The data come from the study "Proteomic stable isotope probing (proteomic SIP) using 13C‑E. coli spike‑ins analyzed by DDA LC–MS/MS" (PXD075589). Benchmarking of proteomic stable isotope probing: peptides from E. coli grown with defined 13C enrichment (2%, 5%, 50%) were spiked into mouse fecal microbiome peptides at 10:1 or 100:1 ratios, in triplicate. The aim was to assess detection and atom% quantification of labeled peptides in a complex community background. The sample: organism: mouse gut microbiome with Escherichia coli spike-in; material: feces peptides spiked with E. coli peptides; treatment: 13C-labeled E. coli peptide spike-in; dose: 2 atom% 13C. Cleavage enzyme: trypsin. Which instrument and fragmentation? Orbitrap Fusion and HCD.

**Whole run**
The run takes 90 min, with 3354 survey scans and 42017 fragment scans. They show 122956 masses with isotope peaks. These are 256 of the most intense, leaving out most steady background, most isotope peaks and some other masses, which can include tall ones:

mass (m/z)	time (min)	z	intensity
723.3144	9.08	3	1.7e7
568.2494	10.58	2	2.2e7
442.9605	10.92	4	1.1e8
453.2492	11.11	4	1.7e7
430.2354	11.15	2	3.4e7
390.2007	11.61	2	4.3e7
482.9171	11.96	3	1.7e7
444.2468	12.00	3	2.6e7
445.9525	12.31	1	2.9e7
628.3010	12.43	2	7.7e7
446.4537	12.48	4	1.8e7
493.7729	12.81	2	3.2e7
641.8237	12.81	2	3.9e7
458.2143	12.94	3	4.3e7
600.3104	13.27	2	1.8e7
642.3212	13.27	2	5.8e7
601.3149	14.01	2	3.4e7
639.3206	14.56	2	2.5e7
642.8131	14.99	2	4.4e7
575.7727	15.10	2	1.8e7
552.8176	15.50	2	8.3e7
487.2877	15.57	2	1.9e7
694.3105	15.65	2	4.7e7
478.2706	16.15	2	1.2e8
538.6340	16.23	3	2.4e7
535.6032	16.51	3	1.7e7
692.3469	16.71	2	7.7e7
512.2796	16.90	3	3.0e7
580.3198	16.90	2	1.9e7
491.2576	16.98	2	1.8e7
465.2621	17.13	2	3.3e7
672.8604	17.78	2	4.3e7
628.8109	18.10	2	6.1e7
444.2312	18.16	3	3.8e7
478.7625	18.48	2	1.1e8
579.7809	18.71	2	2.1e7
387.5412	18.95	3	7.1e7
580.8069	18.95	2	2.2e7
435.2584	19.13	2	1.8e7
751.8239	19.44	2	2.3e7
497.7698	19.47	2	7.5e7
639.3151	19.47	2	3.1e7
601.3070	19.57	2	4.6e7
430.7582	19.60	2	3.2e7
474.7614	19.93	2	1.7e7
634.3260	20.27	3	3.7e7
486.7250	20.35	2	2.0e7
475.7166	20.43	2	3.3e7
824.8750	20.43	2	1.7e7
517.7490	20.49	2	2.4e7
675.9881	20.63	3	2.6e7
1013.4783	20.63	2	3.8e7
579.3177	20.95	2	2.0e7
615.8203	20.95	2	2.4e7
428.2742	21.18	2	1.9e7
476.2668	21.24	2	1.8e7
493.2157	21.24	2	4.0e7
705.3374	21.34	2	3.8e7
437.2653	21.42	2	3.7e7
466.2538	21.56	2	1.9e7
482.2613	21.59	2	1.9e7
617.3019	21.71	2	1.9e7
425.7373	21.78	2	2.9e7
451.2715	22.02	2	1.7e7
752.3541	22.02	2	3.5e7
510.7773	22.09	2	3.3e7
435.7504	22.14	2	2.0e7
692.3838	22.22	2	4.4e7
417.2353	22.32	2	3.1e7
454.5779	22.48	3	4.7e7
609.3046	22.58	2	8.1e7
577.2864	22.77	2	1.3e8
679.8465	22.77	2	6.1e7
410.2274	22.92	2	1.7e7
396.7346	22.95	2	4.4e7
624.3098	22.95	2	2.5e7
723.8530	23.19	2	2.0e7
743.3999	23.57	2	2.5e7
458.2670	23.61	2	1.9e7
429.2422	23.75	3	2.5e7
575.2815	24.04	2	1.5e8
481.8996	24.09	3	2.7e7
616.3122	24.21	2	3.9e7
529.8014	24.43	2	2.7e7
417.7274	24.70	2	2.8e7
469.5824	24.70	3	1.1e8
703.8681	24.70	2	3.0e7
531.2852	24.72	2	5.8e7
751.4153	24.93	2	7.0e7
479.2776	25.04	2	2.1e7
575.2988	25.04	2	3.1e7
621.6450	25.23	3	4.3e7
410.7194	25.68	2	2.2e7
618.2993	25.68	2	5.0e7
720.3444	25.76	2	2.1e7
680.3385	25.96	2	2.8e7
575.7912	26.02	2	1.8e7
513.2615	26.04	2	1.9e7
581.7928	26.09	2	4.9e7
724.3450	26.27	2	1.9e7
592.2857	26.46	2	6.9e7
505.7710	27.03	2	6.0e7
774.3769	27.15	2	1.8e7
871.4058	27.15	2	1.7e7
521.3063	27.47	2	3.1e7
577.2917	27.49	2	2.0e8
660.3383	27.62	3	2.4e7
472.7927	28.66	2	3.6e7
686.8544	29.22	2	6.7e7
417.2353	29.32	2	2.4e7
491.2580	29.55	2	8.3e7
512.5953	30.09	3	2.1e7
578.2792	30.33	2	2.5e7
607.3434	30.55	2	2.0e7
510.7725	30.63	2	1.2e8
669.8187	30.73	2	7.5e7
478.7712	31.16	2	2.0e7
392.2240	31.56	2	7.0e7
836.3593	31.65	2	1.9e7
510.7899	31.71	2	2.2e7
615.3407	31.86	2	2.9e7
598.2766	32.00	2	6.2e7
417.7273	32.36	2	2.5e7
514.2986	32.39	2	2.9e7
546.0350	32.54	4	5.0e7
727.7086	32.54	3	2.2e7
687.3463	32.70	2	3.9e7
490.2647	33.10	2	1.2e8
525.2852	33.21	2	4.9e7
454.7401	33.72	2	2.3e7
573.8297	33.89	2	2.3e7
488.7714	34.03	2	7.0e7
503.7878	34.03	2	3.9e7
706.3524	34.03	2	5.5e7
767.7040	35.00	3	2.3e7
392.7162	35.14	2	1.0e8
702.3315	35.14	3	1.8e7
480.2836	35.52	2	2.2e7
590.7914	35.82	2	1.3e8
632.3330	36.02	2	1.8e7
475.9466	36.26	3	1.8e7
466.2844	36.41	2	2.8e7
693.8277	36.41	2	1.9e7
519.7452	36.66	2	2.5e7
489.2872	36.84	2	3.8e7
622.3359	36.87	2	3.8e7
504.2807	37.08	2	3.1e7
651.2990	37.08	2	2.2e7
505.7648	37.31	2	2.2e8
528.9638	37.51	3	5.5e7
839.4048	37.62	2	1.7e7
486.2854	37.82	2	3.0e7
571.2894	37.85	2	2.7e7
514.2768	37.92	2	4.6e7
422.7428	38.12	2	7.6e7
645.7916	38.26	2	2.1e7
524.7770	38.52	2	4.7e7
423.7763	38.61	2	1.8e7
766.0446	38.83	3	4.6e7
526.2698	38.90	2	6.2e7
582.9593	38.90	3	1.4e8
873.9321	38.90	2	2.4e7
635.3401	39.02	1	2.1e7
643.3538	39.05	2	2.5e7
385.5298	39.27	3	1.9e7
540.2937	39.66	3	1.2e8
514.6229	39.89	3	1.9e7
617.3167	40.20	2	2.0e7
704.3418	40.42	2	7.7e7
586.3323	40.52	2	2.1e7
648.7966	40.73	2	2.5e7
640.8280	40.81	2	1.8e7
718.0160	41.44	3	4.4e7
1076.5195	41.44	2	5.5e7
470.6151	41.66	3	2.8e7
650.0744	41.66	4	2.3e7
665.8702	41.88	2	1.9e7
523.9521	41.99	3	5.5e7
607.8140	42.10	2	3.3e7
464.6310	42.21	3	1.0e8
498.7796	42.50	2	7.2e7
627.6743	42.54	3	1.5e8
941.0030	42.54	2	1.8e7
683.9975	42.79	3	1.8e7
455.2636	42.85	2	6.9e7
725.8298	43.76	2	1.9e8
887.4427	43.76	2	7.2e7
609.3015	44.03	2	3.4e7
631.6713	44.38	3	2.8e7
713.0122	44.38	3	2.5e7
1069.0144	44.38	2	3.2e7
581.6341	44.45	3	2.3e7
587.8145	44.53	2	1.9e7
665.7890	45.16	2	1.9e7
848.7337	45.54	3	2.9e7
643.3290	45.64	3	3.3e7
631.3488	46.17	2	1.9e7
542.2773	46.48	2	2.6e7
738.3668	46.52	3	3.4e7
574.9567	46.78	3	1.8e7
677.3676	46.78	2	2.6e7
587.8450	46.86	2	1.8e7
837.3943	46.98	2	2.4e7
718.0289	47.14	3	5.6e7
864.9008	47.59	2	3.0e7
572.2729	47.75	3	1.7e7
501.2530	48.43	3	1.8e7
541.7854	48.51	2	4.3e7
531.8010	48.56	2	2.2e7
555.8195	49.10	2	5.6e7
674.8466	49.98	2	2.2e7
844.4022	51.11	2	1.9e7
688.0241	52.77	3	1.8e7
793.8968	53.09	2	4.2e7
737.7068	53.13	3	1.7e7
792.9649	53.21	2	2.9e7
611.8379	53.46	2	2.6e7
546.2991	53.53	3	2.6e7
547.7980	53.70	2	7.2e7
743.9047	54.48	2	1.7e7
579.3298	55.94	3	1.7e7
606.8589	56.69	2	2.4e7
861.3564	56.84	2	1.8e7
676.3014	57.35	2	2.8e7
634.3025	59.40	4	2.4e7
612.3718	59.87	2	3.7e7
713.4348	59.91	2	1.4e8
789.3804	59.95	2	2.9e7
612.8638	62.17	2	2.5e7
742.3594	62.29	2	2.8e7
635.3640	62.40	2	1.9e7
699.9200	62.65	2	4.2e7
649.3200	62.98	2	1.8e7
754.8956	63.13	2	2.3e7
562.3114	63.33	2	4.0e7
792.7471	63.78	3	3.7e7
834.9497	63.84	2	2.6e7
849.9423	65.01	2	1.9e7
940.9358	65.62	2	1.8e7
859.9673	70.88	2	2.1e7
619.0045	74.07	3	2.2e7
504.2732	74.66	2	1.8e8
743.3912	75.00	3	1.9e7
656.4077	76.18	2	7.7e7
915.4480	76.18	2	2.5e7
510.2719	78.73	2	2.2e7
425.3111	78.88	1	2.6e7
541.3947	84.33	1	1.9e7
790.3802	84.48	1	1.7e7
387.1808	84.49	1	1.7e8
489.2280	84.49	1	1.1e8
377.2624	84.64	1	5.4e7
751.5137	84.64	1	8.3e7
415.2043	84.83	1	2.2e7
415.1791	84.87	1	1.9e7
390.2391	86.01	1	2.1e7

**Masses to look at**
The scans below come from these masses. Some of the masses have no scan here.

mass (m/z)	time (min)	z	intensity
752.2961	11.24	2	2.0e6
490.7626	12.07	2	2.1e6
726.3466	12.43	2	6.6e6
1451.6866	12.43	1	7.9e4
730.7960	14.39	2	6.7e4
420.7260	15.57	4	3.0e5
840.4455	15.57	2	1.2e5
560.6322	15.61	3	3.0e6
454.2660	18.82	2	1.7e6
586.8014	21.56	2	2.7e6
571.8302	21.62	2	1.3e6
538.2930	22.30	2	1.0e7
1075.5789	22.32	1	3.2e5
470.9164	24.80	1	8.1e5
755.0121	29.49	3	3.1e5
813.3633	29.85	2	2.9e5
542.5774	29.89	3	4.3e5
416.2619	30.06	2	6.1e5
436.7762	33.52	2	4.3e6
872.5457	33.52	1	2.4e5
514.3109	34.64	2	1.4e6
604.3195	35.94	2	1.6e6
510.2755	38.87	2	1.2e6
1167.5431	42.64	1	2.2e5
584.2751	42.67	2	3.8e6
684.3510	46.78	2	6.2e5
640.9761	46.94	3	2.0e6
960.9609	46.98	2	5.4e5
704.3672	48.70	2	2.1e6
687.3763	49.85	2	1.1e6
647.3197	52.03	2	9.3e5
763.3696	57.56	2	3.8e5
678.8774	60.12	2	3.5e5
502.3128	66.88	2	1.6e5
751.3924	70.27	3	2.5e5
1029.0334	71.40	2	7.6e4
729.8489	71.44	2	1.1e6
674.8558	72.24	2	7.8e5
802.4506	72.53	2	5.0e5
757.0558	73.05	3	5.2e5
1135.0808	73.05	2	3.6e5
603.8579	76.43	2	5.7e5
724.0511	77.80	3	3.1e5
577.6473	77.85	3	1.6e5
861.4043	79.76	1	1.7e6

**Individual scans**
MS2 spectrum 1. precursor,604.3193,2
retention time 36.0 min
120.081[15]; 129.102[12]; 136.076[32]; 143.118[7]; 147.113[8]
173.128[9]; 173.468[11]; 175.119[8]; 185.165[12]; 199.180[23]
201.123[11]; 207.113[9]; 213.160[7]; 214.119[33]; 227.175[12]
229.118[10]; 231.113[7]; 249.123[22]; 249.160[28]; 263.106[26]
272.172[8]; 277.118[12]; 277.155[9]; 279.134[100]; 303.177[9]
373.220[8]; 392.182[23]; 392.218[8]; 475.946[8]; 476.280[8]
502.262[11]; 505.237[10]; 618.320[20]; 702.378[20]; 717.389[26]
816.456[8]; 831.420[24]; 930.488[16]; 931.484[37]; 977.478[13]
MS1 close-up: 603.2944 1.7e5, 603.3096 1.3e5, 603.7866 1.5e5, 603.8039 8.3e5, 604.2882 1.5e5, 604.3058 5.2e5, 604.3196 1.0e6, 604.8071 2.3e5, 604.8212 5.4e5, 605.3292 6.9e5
What each peak is: 175.119: y1 +R, 303.177: y3 +GA, 505.237: y5 +SD, 618.320: y6 +I, 717.389: y7 +V, 816.456: y8 +V, 931.484: y9 +D, 277.155: b2 +IY, 392.182: b3 +D, 249.160: a2, 136.076: Y immonium
Candidates:
#1 IYDVVISDGAR, firm

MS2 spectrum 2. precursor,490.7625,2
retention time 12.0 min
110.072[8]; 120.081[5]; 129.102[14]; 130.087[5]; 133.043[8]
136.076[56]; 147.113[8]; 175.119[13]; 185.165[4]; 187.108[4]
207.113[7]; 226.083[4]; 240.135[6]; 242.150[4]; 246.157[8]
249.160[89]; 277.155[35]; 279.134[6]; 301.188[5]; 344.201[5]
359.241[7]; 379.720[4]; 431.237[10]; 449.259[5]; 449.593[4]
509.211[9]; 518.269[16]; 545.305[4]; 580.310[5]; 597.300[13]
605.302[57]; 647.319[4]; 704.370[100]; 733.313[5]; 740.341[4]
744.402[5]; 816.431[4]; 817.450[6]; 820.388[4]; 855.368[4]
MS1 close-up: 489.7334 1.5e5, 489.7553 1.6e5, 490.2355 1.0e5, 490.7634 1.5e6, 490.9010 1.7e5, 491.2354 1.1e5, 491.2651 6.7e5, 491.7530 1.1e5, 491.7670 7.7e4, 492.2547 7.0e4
What each peak is: 175.119: y1 +R, 246.157: y2 +A, 431.237: y5 +GGA, 518.269: y6 +S, 605.302: y7 +S, 704.370: y8 +V, 817.450: y9 +I, 277.155: b2 +YI, 249.160: a2, 187.108: VS internal, 136.076: Y immonium
Candidates:
#1 YIVSSGGAAR, firm

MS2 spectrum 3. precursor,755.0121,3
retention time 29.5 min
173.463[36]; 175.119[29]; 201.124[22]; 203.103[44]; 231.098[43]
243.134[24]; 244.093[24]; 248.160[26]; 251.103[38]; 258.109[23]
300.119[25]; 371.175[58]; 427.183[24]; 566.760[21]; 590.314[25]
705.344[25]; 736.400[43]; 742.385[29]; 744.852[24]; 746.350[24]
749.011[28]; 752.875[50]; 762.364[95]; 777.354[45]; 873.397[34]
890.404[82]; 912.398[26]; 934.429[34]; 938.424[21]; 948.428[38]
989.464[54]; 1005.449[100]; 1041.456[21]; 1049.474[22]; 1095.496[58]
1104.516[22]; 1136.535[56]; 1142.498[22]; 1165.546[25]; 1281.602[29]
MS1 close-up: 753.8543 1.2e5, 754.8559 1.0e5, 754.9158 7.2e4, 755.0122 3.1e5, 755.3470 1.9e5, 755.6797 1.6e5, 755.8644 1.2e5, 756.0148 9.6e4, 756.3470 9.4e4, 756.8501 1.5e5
What each peak is: 248.160: y2 +TK, 590.314: y6, 705.344: y7 +D, 762.364: y8 +G, 1005.449: y10 +DQ, 1104.516: y11 +V, 258.109: b2 +QE, 873.397: y9-NH3, 912.398: b8-NH3, 749.011: precursor-H2O+++, 244.093: GDA internal
Candidates:
#1 QEDVDKVDETVDQGDAAAETK, good

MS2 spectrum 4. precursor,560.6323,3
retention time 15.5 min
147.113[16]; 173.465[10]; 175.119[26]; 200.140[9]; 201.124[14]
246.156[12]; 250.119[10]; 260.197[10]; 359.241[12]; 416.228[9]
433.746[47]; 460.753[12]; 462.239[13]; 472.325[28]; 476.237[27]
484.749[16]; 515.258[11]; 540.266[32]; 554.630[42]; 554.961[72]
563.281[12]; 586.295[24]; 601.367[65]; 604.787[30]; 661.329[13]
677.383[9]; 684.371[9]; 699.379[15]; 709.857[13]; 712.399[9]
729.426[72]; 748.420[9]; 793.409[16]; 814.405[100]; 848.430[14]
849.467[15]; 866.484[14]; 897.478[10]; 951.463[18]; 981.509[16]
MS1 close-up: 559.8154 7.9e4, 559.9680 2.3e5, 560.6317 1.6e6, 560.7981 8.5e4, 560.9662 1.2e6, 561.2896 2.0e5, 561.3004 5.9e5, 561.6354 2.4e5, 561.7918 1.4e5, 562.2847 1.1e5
What each peak is: 175.119: y1 +R, 246.156: y2 +A, 359.241: y3 +I, 472.325: y4 +L, 601.367: y5 +E, 729.426: y6 +Q, 866.484: y7 +H, 433.746: y7++, 981.509: y8 +D, 515.258: b4, 586.295: b5 +A, 699.379: b6 +L, 814.405: b7 +D, 951.463: b8 +H, 476.237: b8++, 540.266: b9++ +Q, 604.787: b10++ +E, 661.329: b11++ +L, 712.399: y6-NH3, 554.630: precursor-H2O+++, 554.961: precursor-NH3+++
Candidates:
#1 RTEQALDHQELIAR, firm

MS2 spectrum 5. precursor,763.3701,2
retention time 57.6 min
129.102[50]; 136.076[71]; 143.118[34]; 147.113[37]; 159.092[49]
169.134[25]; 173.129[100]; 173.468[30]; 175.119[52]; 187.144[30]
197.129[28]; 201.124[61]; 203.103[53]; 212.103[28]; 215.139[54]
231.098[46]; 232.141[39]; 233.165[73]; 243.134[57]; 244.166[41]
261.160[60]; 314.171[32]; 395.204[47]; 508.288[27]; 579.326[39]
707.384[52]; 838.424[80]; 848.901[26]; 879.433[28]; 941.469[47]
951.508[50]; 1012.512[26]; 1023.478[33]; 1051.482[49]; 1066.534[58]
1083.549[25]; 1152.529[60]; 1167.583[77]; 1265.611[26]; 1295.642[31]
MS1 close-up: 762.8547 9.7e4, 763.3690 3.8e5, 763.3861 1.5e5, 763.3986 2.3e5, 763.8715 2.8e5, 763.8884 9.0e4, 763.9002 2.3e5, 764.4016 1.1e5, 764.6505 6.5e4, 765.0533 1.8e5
What each peak is: 175.119: y1 +R, 232.141: y2 +G, 395.204: y3 +Y, 508.288: y4 +L, 579.326: y5 +A, 707.384: y6 +Q, 838.424: y7 +M, 951.508: y8 +L, 1066.534: y9 +D, 1167.583: y10 +T, 1295.642: y11 +Q, 231.098: b2 +TE, 203.103: a2, 136.076: Y immonium
Candidates:
#1 TEQTDLMQALYGR, firm
Probable co-eluting peptide: FLLTGDSGVFQADR [z=2] - 261.160: b2, 879.433: y8, 1051.482: y10, 1152.529: y11, 1265.611: y12

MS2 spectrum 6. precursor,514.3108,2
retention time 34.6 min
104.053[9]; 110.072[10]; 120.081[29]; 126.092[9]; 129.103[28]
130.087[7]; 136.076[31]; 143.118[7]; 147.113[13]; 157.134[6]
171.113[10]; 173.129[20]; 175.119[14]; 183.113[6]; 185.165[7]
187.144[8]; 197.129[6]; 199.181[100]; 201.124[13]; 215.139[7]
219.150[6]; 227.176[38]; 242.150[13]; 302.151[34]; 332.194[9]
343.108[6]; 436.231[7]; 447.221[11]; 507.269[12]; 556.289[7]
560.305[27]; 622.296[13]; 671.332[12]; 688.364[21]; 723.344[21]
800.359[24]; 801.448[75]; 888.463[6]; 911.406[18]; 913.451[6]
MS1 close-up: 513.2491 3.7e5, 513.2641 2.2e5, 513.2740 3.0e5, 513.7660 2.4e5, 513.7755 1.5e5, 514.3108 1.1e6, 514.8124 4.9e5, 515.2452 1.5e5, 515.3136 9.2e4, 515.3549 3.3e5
What each peak is: 147.113: y1 +K, 332.194: y3 +NA, 447.221: y4 +D, 560.305: y5 +I, 688.364: y6 +Q, 801.448: y7 +L, 227.176: b2 +LI, 129.103: y1-H2O, 130.087: y1-NH3, 201.124: y2-NH3, 671.332: y6-NH3, 199.181: a2, 242.150: LQ internal
Candidates:
#1 LILQIDNAK, firm
Probable co-eluting peptide: LGMTDAFGGR [z=2] - 171.113: b2, 175.119: y1, 436.231: y4, 507.269: y5, 622.296: y6, 723.344: y7, 911.406: y9

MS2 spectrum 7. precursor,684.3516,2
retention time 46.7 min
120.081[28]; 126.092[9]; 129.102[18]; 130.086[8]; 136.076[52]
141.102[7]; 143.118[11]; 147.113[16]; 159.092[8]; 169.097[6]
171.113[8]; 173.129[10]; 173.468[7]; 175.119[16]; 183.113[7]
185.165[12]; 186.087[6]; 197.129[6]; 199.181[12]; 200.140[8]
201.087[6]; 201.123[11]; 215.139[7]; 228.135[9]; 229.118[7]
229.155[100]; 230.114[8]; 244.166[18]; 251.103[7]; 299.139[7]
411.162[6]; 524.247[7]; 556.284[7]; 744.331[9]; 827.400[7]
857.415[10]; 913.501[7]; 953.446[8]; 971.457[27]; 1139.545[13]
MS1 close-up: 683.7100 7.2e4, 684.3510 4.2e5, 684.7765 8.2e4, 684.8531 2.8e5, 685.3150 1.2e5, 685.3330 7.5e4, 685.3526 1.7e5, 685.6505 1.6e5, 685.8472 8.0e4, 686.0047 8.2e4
What each peak is: 229.155: y2 +PL, 411.162: b4, 524.247: b5 +I, 744.331: b7 +GY, 857.415: b8 +L, 971.457: b9 +N, 1139.545: b11 +PA, 953.446: b9-H2O, 141.102: PA-CO internal, 143.118: IG-CO internal, 169.097: PA internal, 171.113: IG internal, 200.140: LN-CO internal, 228.135: LN internal, 136.076: Y immonium
Candidates:
#1 ESGHIGYLNPAPL, firm

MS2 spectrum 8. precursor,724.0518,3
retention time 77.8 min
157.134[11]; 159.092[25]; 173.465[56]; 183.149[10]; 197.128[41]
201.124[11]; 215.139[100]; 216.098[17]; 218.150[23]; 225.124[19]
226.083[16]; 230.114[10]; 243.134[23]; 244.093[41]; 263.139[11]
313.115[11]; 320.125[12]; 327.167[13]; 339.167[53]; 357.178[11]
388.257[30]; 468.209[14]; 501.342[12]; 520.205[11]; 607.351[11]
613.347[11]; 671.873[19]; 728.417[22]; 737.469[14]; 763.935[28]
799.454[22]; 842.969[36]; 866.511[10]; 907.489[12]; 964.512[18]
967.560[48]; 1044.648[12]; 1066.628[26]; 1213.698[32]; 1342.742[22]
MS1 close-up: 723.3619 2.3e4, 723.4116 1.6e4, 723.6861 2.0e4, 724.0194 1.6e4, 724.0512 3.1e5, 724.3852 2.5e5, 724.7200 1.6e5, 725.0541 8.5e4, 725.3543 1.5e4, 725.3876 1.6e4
What each peak is: 218.150: y2 +AK, 388.257: y4 +GI, 501.342: y5 +I, 737.469: y7 +HV, 866.511: y8 +E, 967.560: y9 +T, 1066.628: y10 +V, 1213.698: y11 +F, 607.351: y11++, 1342.742: y12 +E, 671.873: y12++, 728.417: y13++ +L, 763.935: y14++ +A, 799.454: y15++ +A, 842.969: y16++ +S, 907.489: y17++ +E, 964.512: y18++ +N, 243.134: b2 +EL, 357.178: b3 +N, 201.124: y2-NH3, 225.124: b2-H2O, 339.167: b3-H2O, 468.209: b4-H2O, 215.139: a2, 216.098: NE-CO internal, 226.083: NE-H2O internal, 230.114: SAA internal, 244.093: NE internal
Candidates:
#1 ELNESAALEFVTEHVIGIAK, firm

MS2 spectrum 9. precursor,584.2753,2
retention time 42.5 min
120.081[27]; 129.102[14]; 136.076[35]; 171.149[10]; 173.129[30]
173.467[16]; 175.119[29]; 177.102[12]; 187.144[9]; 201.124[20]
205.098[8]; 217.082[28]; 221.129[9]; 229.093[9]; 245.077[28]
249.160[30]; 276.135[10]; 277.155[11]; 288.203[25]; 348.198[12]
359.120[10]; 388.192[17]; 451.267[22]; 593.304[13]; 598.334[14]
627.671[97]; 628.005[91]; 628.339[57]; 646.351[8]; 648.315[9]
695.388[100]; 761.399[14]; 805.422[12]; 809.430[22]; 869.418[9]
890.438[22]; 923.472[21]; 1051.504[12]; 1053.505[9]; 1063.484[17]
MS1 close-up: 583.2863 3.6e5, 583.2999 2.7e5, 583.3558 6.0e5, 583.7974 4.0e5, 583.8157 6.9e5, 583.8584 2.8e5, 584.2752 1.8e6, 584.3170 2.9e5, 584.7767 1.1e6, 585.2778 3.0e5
What each peak is: 175.119: y1 +R, 288.203: y2 +L, 451.267: y3 +Y, 598.334: y4 +F, 695.388: y5 +P, 348.198: y5++, 809.430: y6 +N, 923.472: y7 +N, 245.077: b2 +DE, 359.120: b3 +N, 217.082: a2, 120.081: F immonium, 136.076: Y immonium
Candidates:
#1 DENNPFYLR, firm

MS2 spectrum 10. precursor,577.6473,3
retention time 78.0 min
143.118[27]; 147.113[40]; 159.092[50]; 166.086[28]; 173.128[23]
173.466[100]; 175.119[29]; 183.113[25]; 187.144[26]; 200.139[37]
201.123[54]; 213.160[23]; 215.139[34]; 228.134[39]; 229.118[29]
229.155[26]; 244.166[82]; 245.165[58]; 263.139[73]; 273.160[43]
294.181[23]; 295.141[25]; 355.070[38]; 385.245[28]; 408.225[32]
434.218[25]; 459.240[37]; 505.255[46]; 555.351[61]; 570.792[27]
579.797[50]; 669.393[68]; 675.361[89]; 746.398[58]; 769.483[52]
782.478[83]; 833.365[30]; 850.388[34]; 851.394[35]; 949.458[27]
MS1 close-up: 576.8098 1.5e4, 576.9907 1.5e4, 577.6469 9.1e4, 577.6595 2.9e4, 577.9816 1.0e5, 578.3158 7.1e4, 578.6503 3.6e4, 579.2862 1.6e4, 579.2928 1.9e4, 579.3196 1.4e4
What each peak is: 175.119: y1 +R, 434.218: y4 +AGM, 505.255: y5 +A, 675.361: y7 +GI, 746.398: y8 +A, 229.118: b2 +VE, 201.123: a2
Candidates:
#1 VEQALMVTIAGIAAGMR, good

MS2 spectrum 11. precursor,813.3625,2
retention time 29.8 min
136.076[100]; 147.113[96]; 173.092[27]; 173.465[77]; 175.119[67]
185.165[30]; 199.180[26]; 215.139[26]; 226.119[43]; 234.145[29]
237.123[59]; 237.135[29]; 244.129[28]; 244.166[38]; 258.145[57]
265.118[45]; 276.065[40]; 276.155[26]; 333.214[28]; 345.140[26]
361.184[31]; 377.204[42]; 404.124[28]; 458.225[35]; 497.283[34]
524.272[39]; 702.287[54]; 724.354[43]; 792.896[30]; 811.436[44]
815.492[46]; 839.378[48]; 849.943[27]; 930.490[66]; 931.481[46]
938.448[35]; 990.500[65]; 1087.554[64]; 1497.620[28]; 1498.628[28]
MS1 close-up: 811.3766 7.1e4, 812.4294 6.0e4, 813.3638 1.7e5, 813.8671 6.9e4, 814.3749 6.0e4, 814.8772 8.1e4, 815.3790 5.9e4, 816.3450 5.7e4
What each peak is: 147.113: y1 +K, 276.155: y2 +E, 377.204: y3 +T, 524.272: y4 +F, 724.354: y6 +AE, 839.378: y7 +D, 938.448: y8 +V, 1497.620: y13, 244.129: b2 +KD, 258.145: y2-H2O, 226.119: b2-H2O, 1498.628: y13 13C
Candidates:
#1 KDDDDVVDAEFTEK, firm

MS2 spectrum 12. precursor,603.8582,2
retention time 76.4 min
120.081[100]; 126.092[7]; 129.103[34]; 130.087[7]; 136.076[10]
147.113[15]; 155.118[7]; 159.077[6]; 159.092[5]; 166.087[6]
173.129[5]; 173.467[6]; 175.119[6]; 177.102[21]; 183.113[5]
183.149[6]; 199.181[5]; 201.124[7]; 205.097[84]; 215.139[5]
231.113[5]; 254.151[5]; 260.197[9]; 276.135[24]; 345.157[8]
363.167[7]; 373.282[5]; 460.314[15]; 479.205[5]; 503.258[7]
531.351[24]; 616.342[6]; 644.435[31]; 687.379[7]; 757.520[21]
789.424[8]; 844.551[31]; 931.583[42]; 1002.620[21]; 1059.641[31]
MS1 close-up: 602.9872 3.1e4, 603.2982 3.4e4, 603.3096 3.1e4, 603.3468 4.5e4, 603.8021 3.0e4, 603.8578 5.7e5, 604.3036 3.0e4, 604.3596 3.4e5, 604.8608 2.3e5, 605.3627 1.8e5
What each peak is: 147.113: y1 +K, 260.197: y2 +L, 373.282: y3 +L, 460.314: y4 +S, 531.351: y5 +A, 644.435: y6 +L, 757.520: y7 +L, 844.551: y8 +S, 931.583: y9 +S, 1002.620: y10 +A, 1059.641: y11 +G, 205.097: b2 +FG, 276.135: b3 +A, 363.167: b4 +S, 129.103: y1-H2O, 130.087: y1-NH3, 345.157: b4-H2O, 177.102: a2, 159.077: AS internal, 173.129: SL-CO internal, 183.113: SL-H2O internal, 201.124: SL internal, 120.081: F immonium
Candidates:
#1 FGASSLLASLLK, firm

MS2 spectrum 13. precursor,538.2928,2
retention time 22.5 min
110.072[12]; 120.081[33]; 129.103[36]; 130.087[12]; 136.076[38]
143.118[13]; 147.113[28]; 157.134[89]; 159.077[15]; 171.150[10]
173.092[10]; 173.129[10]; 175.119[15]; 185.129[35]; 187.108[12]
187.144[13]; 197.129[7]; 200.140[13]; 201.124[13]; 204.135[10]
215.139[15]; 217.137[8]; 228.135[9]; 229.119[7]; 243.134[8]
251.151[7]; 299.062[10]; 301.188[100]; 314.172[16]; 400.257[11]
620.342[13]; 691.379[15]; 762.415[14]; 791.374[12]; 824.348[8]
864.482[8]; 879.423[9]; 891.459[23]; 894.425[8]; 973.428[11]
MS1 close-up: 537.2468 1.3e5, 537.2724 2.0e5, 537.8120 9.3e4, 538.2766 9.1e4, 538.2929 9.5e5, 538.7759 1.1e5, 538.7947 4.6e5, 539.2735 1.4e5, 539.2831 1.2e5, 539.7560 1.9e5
What each peak is: 147.113: y1 +K, 204.135: y2 +G, 301.188: y3 +P, 400.257: y4 +V, 620.342: y6 +GY, 691.379: y7 +A, 762.415: y8 +A, 891.459: y9 +E, 185.129: b2 +AI, 314.172: b3 +E, 129.103: y1-H2O, 130.087: y1-NH3, 187.108: y2-NH3, 157.134: a2, 197.129: VP internal, 215.139: IE-CO internal, 243.134: IE internal, 136.076: Y immonium
Candidates:
#1 AIEAAGYVPGK, firm

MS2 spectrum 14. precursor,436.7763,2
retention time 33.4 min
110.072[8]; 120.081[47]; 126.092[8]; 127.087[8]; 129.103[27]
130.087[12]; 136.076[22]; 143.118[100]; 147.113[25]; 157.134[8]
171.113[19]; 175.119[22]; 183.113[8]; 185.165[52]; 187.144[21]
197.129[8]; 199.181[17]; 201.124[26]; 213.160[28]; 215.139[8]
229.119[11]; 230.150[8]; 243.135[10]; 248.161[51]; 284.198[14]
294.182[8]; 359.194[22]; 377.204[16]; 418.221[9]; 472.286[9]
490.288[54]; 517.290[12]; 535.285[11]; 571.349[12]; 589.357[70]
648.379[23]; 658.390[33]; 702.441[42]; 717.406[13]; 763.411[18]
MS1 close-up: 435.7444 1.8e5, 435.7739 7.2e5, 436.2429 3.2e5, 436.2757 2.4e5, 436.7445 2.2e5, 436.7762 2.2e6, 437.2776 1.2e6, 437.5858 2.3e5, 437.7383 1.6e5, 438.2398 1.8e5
What each peak is: 147.113: y1 +K, 248.161: y2 +T, 377.204: y3 +E, 490.288: y4 +L, 589.357: y5 +V, 702.441: y6 +I, 171.113: b2 +GL, 284.198: b3 +I, 129.103: y1-H2O, 130.087: y1-NH3, 230.150: y2-H2O, 359.194: y3-H2O, 571.349: y5-H2O, 143.118: a2, 185.165: IV-CO internal, 213.160: IV internal, 215.139: LE-CO internal, 243.135: LE internal
Candidates:
#1 GLIVLETK, good

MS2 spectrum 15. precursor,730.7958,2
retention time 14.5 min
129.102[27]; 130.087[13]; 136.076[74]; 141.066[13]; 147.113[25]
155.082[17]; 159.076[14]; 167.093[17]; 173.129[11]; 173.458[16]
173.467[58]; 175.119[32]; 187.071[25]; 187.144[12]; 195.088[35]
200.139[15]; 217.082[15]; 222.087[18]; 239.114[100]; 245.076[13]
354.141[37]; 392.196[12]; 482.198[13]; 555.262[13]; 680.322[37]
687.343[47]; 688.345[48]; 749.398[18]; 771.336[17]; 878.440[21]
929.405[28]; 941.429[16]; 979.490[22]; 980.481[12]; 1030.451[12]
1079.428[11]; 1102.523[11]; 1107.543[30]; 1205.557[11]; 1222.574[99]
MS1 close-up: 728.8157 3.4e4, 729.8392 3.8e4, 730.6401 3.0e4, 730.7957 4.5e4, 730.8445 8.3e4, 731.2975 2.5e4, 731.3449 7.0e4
What each peak is: 147.113: y1 +K, 392.196: y3 +NM, 555.262: y4 +Y, 771.336: y6 +SE, 929.405: y8 +GT, 1030.451: y9 +T, 187.071: b2 +AD, 129.102: y1-H2O, 130.087: y1-NH3, 159.076: a2, 136.076: Y immonium
Candidates:
#1 ADEDTGTSEYNMK, firm

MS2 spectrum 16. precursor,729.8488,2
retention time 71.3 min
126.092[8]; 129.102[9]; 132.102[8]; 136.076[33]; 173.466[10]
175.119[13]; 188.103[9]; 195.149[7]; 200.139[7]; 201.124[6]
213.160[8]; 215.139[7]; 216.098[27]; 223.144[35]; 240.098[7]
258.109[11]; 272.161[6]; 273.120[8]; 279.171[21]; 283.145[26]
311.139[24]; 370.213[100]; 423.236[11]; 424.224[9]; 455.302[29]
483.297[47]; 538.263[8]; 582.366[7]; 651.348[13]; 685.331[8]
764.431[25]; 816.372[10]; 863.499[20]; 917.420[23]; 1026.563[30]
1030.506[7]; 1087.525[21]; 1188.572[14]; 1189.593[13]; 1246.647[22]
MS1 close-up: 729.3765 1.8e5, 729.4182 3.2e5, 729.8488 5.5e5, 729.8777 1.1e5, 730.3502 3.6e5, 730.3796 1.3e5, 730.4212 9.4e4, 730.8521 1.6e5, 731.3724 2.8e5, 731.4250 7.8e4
What each peak is: 132.102: y1 +L, 279.171: y2 +F, 311.139: b2 +FY, 424.224: b3 +L, 283.145: a2, 136.076: Y immonium
Candidates:
#1 FYLAGNQEQEFL, fair

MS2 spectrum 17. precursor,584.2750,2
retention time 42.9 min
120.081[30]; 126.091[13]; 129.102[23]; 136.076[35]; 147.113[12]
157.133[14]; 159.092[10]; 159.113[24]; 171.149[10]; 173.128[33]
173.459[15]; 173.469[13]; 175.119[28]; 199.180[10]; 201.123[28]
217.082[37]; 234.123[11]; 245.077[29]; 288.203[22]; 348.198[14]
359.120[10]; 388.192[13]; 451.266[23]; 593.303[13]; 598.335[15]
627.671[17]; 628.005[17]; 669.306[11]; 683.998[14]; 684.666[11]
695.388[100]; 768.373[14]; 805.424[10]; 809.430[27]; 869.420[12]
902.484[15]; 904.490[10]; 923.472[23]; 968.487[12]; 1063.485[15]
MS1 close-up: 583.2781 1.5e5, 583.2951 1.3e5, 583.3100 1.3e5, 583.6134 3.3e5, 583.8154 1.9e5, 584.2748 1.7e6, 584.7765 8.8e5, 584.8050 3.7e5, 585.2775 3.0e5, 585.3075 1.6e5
The same precursor as scan 9 and at about the same time. Recurring here: that scan's y1, y2, y3, y4, y5, y5++, y6 and y7.
What each peak is: 175.119: y1 +R, 288.203: y2 +L, 451.266: y3 +Y, 598.335: y4 +F, 695.388: y5 +P, 348.198: y5++, 809.430: y6 +N, 923.472: y7 +N, 245.077: b2 +DE, 359.120: b3 +N, 217.082: a2, 120.081: F immonium, 136.076: Y immonium
Candidates:
#1 DENNPFYLR, firm

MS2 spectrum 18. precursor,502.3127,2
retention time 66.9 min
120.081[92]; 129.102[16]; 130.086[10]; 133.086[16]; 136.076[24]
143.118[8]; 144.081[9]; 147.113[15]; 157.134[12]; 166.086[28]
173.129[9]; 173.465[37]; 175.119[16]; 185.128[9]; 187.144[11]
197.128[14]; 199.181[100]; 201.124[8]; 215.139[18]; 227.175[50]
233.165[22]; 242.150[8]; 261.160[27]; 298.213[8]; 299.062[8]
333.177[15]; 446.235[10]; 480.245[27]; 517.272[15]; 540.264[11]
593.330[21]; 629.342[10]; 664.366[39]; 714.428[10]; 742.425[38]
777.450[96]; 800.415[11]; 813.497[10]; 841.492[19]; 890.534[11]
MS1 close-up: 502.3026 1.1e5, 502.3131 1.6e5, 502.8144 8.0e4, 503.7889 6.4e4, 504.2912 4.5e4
What each peak is: 147.113: y1 +K, 333.177: y3 +GE, 480.245: y4 +F, 593.330: y5 +I, 664.366: y6 +A, 777.450: y7 +L, 890.534: y8 +L, 227.175: b2 +LL, 129.102: y1-H2O, 130.086: y1-NH3, 199.181: a2, 157.134: LA-CO internal, 185.128: LA internal, 233.165: IF-CO internal, 261.160: IF internal, 298.213: LLA internal, 120.081: F immonium
Candidates:
#1 LLLAIFGEK, firm

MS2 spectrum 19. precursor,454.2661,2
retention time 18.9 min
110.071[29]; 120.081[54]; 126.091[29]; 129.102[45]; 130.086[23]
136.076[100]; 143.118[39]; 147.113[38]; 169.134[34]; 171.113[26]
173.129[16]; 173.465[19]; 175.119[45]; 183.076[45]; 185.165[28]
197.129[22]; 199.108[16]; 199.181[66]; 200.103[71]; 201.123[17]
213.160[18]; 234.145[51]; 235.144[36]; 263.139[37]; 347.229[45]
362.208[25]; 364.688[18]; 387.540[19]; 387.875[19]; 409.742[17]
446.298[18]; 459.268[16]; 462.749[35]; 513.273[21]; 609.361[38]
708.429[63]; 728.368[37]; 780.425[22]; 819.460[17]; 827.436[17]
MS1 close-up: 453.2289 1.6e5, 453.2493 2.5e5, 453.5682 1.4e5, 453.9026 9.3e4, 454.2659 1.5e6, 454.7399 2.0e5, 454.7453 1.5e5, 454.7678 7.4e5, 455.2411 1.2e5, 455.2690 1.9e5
What each peak is: 147.113: y1 +K, 234.145: y2 +S, 347.229: y3 +L, 446.298: y4 +V, 609.361: y5 +Y, 708.429: y6 +V, 200.103: b2 +AQ, 129.102: y1-H2O, 130.086: y1-NH3, 819.460: y7-NH3, 409.742: y7-H2O++, 183.076: b2-NH3, 362.208: VYV internal, 136.076: Y immonium
Candidates:
#1 AQVYVLSK, firm

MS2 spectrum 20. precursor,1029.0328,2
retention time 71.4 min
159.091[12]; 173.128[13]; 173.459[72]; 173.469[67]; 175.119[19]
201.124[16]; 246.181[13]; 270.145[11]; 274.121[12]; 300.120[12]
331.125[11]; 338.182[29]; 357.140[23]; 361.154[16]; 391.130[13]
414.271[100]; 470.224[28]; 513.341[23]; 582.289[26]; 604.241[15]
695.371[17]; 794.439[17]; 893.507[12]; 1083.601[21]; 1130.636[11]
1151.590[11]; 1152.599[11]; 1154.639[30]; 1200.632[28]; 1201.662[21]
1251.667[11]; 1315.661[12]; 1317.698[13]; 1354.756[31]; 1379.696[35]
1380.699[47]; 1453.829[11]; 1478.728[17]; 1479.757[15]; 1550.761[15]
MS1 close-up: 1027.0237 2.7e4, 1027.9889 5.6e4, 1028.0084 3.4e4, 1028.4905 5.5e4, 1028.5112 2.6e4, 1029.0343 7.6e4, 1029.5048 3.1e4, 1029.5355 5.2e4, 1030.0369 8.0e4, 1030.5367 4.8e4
What each peak is: 246.181: y2 +VK, 414.271: y4 +PA, 513.341: y5 +V, 1083.601: y11, 1154.639: y12 +A, 1354.756: y14 +SI, 1453.829: y15 +V, 331.125: b4, 604.241: b6 +C(cam)L, 361.154: SC(cam)L internal
Candidates:
#1 GADSC(cam)LVSIAGEGLVDVPAVK, good

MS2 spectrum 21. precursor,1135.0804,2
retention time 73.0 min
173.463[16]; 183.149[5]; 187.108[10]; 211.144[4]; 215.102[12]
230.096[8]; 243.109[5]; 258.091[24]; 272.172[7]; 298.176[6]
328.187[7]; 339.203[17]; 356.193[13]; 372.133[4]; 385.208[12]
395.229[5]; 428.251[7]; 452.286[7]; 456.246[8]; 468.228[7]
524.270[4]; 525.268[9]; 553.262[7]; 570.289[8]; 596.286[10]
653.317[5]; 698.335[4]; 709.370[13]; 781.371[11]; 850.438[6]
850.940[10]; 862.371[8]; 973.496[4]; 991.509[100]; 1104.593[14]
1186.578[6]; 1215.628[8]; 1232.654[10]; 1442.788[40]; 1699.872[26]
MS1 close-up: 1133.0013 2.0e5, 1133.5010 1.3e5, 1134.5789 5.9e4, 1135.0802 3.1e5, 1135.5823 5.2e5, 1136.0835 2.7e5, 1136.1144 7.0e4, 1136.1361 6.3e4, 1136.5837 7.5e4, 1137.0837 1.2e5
What each peak is: 395.229: y3 +TFK, 524.270: y4 +E, 653.317: y5 +E, 781.371: y7 +GA, 991.509: y9 +PI, 1104.593: y10 +I, 1232.654: y11 +Q, 1442.788: y13 +PI, 1699.872: y15 +PC(cam), 850.438: y15++, 215.102: b2 +DV, 328.187: b3 +L, 385.208: b4 +G, 456.246: b5 +A, 570.289: b6 +N, 973.496: y9-H2O, 1215.628: y11-NH3, 553.262: b6-NH3, 187.108: a2, 428.251: a5, 183.149: PI-CO internal, 211.144: PI internal, 230.096: PC(cam)-CO internal, 243.109: GAN internal, 258.091: PC(cam) internal, 339.203: PIQ internal, 356.193: LGAN internal, 372.133: NPC(cam) internal, 452.286: PIQI internal, 468.228: PC(cam)PI internal, 596.286: PC(cam)PIQ internal, 709.370: PC(cam)PIQI internal, 850.940: y15++ 13C
Candidates:
#1 DVLGANPC(cam)PIQIPIGAEETFK, firm

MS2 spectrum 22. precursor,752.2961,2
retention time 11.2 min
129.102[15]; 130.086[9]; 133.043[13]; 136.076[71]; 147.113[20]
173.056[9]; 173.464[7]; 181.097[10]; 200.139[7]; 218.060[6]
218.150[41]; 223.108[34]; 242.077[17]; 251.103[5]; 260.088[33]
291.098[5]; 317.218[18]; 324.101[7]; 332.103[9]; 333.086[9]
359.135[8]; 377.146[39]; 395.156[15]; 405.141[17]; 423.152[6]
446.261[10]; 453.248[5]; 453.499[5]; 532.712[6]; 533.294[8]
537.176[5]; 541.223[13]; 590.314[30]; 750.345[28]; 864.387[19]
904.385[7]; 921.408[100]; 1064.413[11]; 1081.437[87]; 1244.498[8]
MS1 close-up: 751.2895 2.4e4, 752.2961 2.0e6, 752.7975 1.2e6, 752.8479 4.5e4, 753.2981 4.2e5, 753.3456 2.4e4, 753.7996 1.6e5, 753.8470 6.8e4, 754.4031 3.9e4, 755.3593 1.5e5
What each peak is: 147.113: y1 +K, 218.150: y2 +A, 317.218: y3 +V, 446.261: y4 +E, 533.294: y5 +S, 590.314: y6 +G, 750.345: y7 +C(cam), 864.387: y8 +N, 921.408: y9 +G, 1081.437: y10 +C(cam), 541.223: y10++, 1244.498: y11 +Y, 173.056: b2 +GD, 260.088: b3 +S, 423.152: b4 +Y, 129.102: y1-H2O, 130.086: y1-NH3, 200.139: y2-H2O, 904.385: y9-NH3, 1064.413: y10-NH3, 532.712: y10-NH3++, 242.077: b3-H2O, 405.141: b4-H2O, 395.156: a4, 218.060: C(cam)G internal, 223.108: SY-CO internal, 251.103: SY internal, 324.101: YC(cam) internal, 332.103: C(cam)GN internal, 133.043: C(cam) immonium, 136.076: Y immonium
Candidates:
#1 GDSYC(cam)GNC(cam)GSEVAK, firm

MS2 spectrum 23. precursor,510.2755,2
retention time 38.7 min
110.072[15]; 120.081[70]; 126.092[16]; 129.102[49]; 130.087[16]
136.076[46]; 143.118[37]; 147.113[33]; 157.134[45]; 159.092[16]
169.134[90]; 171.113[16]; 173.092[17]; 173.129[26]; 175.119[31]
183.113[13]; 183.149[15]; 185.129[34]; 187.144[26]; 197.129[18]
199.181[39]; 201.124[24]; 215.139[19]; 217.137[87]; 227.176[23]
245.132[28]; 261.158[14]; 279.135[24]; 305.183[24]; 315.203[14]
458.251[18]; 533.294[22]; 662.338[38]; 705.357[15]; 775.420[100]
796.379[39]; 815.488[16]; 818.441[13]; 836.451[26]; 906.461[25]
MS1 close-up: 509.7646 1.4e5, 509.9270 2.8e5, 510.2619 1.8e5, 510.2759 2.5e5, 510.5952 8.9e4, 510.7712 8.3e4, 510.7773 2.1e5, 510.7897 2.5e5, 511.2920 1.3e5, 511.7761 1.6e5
What each peak is: 147.113: y1 +K, 305.183: y3 +GT, 533.294: y5 +LD, 662.338: y6 +E, 775.420: y7 +I, 906.461: y8 +M, 245.132: b2 +LM, 129.102: y1-H2O, 130.087: y1-NH3, 217.137: a2
Candidates:
#1 LMIELDGTK, firm

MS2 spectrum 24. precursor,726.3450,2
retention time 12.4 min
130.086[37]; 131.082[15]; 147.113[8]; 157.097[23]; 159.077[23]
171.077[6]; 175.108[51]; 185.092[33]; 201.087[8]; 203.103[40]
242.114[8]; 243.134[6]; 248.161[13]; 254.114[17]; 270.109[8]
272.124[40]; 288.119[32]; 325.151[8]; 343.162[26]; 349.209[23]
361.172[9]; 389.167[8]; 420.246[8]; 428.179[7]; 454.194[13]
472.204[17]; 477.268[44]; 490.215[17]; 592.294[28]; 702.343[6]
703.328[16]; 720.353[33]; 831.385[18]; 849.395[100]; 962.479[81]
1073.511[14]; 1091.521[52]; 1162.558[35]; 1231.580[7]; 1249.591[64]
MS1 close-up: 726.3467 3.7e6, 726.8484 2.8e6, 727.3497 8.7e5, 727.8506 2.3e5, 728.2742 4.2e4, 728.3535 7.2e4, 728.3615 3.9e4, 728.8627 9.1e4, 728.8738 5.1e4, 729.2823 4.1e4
What each peak is: 147.113: y1 +K, 248.161: y2 +T, 349.209: y3 +T, 420.246: y4 +A, 477.268: y5 +G, 592.294: y6 +D, 720.353: y7 +Q, 849.395: y8 +E, 962.479: y9 +I, 1091.521: y10 +E, 1162.558: y11 +A, 1249.591: y12 +S, 203.103: b2 +TT, 361.172: b4 +SA, 490.215: b5 +E, 130.086: y1-NH3, 702.343: y7-H2O, 703.328: y7-NH3, 831.385: y8-H2O, 1073.511: y10-H2O, 1231.580: y12-H2O, 185.092: b2-H2O, 272.124: b3-H2O, 343.162: b4-H2O, 472.204: b5-H2O, 175.108: a2, 131.082: SA-CO internal, 159.077: SA internal, 201.087: AE internal, 243.134: EI internal, 270.109: SAE-H2O internal, 288.119: SAE internal, 389.167: TSAE internal
Candidates:
#1 TTSAEIEQDGATTK, firm

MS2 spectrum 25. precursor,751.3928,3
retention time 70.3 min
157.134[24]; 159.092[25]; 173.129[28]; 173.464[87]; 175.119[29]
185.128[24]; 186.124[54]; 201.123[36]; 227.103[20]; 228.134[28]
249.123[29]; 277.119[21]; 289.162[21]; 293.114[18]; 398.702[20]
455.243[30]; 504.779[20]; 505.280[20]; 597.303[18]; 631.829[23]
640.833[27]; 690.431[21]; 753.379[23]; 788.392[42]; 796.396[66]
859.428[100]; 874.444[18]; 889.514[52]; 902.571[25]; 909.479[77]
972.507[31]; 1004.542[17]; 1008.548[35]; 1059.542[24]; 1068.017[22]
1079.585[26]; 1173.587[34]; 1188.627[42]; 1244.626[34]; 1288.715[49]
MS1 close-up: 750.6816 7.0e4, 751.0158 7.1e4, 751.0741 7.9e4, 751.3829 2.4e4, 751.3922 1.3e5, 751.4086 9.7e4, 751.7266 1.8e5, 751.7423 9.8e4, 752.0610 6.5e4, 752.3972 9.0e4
What each peak is: 175.119: y1 +R, 289.162: y2 +N, 788.392: y6, 859.428: y7 +A, 972.507: y8 +I, 1059.542: y9 +S, 1173.587: y10 +N, 1244.626: y11 +A, 597.303: b5, 796.396: b7 +AQ, 398.702: b7++, 909.479: b8 +L, 455.243: b8++, 1008.548: b9 +V, 504.779: b9++, 1079.585: b10 +A, 640.833: b12++ +NS, 631.829: b12-H2O++, 157.134: IA-CO internal, 173.129: SI-CO internal, 185.128: IA internal, 201.123: SI internal, 227.103: PE internal, 505.280: b9++ 13C
Candidates:
#1 RPEVDAQLVANSIAEQLENR, firm

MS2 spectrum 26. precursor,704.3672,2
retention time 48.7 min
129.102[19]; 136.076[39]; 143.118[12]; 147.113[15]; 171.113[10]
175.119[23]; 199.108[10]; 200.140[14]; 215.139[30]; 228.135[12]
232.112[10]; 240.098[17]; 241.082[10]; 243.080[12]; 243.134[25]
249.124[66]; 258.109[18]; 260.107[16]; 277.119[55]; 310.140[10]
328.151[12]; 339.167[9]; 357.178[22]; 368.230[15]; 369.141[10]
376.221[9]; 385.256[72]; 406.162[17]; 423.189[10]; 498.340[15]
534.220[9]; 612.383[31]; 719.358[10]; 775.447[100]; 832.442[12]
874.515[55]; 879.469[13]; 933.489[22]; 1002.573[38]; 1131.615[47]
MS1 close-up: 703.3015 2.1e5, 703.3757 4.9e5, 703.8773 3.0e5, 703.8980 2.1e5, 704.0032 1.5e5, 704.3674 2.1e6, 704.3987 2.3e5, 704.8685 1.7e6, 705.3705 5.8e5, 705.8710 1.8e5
What each peak is: 175.119: y1 +R, 385.256: y3 +PI, 498.340: y4 +I, 612.383: y5 +N, 775.447: y6 +Y, 874.515: y7 +V, 1002.573: y8 +Q, 1131.615: y9 +E, 277.119: b2 +FE, 406.162: b3 +E, 534.220: b4 +Q, 368.230: y3-NH3, 249.124: a2, 200.140: QV-CO internal, 228.135: QV internal, 240.098: EQ-H2O internal, 258.109: EQ internal, 339.167: EQV-H2O internal, 357.178: EQV internal, 136.076: Y immonium
Candidates:
#1 FEEQVYNIPIR, firm

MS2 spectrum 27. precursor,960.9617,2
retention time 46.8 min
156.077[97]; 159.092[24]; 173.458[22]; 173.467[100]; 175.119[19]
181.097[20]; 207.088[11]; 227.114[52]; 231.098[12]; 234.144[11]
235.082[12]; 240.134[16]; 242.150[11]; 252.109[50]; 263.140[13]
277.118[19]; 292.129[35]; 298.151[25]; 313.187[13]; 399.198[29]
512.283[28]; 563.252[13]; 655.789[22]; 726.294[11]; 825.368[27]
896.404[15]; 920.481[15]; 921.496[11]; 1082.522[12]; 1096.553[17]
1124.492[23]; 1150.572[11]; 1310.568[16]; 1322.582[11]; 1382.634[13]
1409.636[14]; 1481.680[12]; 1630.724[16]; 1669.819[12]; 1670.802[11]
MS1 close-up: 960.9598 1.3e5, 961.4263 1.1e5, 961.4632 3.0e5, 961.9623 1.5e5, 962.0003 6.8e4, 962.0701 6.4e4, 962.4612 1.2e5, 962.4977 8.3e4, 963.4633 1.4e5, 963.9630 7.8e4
What each peak is: 156.077: y1 +H, 227.114: y2 +A, 298.151: y3 +A, 399.198: y4 +T, 512.283: y5 +L, 1096.553: y10, 1669.819: y16, 252.109: b2 +HN, 726.294: b7, 825.368: b8 +V, 896.404: b9 +A, 1124.492: b11 +NN, 1310.568: b12 +W, 655.789: b12++, 1409.636: b13 +V, 235.082: b2-NH3, 159.092: W immonium
Candidates:
#1 HNC(cam)GGSLVANNWVLTAAH, firm

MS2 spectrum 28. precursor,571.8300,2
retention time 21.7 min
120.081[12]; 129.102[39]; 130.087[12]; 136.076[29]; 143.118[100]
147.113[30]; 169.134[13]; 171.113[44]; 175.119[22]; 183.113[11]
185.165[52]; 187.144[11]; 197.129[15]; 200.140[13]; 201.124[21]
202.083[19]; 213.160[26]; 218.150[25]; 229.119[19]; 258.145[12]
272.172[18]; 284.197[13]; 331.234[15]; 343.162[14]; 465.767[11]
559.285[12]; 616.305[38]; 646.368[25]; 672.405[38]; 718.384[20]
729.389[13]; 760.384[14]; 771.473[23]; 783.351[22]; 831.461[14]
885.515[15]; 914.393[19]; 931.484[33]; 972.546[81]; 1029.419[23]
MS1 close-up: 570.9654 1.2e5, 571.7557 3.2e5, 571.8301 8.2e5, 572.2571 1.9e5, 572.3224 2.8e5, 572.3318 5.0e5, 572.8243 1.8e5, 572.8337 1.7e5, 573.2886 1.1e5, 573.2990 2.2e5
What each peak is: 147.113: y1 +K, 218.150: y2 +A, 331.234: y3 +I, 672.405: y6 +NNI, 771.473: y7 +V, 885.515: y8 +N, 972.546: y9 +S, 171.113: b2 +AV, 258.145: b3 +S, 129.102: y1-H2O, 130.087: y1-NH3, 200.140: y2-H2O, 201.124: y2-NH3, 143.118: a2, 202.083: SN internal
Candidates:
#1 AVSNVNNIIAK, firm

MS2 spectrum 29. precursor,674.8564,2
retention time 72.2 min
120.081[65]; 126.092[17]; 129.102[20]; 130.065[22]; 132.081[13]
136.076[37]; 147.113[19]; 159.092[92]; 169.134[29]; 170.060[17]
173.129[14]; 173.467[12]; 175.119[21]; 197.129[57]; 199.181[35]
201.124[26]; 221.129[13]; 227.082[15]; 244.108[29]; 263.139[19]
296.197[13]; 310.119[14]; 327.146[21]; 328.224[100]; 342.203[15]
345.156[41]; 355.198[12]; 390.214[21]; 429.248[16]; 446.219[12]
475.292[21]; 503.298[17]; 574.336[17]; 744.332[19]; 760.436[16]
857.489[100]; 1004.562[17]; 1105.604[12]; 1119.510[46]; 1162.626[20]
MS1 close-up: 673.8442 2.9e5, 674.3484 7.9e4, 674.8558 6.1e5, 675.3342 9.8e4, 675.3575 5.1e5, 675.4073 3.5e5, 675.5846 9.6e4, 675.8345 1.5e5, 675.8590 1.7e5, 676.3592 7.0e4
What each peak is: 147.113: y1 +K, 390.214: y3 +GW, 503.298: y4 +L, 574.336: y5 +A, 760.436: y7 +SV, 857.489: y8 +P, 429.248: y8++, 1004.562: y9 +F, 1105.604: y10 +T, 1162.626: y11 +G, 244.108: b2 +WG, 345.156: b3 +T, 129.102: y1-H2O, 327.146: b3-H2O, 355.198: PSVA internal, 120.081: F immonium, 159.092: W immonium
Candidates:
#1 WGTFPSVALGWK, firm

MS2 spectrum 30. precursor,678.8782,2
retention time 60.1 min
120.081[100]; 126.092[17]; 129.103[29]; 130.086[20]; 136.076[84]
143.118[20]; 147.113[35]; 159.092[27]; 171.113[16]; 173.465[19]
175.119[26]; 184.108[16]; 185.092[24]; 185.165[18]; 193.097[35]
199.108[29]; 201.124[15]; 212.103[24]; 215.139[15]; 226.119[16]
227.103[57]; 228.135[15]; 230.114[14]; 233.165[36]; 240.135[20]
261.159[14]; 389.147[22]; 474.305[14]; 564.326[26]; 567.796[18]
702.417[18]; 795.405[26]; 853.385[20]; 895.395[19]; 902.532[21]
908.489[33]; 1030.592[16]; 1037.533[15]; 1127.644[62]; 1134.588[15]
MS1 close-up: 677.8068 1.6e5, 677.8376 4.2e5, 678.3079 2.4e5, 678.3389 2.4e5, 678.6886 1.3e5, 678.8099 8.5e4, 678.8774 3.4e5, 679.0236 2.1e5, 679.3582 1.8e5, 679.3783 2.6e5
What each peak is: 175.119: y1 +R, 474.305: y4 +IVS, 702.417: y6 +LD, 902.532: y8 +SI, 1030.592: y10 +GA, 1127.644: y11 +P, 564.326: y11++, 230.114: b2 +QT, 212.103: b2-H2O, 226.119: PGA internal
Candidates:
#1 QTPGASILDIVSR, firm

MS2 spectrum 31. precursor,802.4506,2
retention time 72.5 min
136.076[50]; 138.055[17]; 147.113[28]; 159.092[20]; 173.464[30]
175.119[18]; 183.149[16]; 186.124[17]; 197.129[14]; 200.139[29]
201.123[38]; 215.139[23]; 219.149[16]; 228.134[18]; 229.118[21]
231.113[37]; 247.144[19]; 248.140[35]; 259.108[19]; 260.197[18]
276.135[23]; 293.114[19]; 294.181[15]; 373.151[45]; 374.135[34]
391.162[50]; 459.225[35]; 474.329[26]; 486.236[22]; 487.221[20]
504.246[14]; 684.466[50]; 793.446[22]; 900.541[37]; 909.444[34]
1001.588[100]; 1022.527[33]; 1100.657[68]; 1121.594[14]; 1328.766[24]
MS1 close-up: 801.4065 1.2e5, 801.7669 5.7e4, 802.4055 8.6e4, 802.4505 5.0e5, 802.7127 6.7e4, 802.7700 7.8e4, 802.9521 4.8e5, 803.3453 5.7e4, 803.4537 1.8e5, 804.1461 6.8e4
What each peak is: 147.113: y1 +K, 260.197: y2 +L, 474.329: y4 +TL, 684.466: y6 +PI, 900.541: y8 +SE, 1001.588: y9 +T, 1100.657: y10 +V, 1328.766: y12 +DI, 276.135: b2 +QF, 391.162: b3 +D, 504.246: b4 +I, 259.108: b2-NH3, 373.151: b3-H2O, 374.135: b3-NH3, 486.236: b4-H2O, 487.221: b4-NH3, 248.140: a2, 793.446: precursor-H2O++, 197.129: IT-H2O internal, 201.123: VT internal, 215.139: IT internal, 229.118: DI internal
Candidates:
#1 QFDIVTSEPITLLK, firm

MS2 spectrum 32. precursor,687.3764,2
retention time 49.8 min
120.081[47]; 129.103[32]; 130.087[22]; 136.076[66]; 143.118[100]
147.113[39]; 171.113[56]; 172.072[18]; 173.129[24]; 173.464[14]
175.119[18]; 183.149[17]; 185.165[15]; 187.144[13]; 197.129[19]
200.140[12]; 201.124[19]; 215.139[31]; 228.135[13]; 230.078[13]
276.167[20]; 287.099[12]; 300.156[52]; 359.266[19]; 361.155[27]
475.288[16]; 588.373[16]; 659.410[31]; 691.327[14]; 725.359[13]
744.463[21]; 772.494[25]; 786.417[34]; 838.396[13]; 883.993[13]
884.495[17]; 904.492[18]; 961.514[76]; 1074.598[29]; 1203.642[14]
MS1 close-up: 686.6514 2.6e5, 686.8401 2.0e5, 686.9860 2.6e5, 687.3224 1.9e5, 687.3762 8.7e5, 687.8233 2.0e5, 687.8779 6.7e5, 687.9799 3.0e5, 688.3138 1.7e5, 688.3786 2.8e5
What each peak is: 147.113: y1 +K, 359.266: y3 +LV, 744.463: y7, 904.492: y8 +C(cam), 961.514: y9 +G, 1074.598: y10 +L, 1203.642: y11 +E, 171.113: b2 +GI, 300.156: b3 +E, 129.103: y1-H2O, 130.087: y1-NH3, 143.118: a2, 173.129: SI-CO internal, 201.124: SI internal
Candidates:
#1 GIELGC(cam)ANSILVK, firm

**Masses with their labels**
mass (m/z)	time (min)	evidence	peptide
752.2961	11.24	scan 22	GDSYC(cam)GNC(cam)GSEVAK
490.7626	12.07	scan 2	YIVSSGGAAR
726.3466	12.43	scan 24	TTSAEIEQDGATTK
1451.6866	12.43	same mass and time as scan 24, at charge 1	TTSAEIEQDGATTK
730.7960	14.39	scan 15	ADEDTGTSEYNMK
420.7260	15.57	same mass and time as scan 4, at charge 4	RTEQALDHQELIAR
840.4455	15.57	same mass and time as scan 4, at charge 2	RTEQALDHQELIAR
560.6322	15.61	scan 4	RTEQALDHQELIAR
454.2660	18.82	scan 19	AQVYVLSK
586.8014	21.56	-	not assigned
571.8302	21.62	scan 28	AVSNVNNIIAK
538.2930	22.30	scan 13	AIEAAGYVPGK
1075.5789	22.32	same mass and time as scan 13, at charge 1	AIEAAGYVPGK
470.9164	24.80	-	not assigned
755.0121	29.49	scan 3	QEDVDKVDETVDQGDAAAETK
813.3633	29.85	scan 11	KDDDDVVDAEFTEK
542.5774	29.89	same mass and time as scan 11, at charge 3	KDDDDVVDAEFTEK
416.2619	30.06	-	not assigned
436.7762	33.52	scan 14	GLIVLETK
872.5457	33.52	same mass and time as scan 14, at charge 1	GLIVLETK
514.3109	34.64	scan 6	LILQIDNAK
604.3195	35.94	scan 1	IYDVVISDGAR
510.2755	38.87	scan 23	LMIELDGTK
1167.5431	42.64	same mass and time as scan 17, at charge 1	DENNPFYLR
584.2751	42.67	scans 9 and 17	DENNPFYLR
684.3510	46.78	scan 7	ESGHIGYLNPAPL
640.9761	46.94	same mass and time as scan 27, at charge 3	HNC(cam)GGSLVANNWVLTAAH
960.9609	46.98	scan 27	HNC(cam)GGSLVANNWVLTAAH
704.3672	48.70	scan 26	FEEQVYNIPIR
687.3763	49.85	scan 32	GIELGC(cam)ANSILVK
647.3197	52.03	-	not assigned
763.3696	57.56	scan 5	TEQTDLMQALYGR
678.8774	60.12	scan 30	QTPGASILDIVSR
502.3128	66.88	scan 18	LLLAIFGEK
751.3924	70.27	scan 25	RPEVDAQLVANSIAEQLENR
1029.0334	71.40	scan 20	GADSC(cam)LVSIAGEGLVDVPAVK
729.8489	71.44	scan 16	FYLAGNQEQEFL (uncertain)
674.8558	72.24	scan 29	WGTFPSVALGWK
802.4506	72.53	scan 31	QFDIVTSEPITLLK
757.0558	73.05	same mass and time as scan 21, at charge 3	DVLGANPC(cam)PIQIPIGAEETFK
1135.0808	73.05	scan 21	DVLGANPC(cam)PIQIPIGAEETFK
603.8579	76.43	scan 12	FGASSLLASLLK
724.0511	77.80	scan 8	ELNESAALEFVTEHVIGIAK
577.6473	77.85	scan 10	VEQALMVTIAGIAAGMR
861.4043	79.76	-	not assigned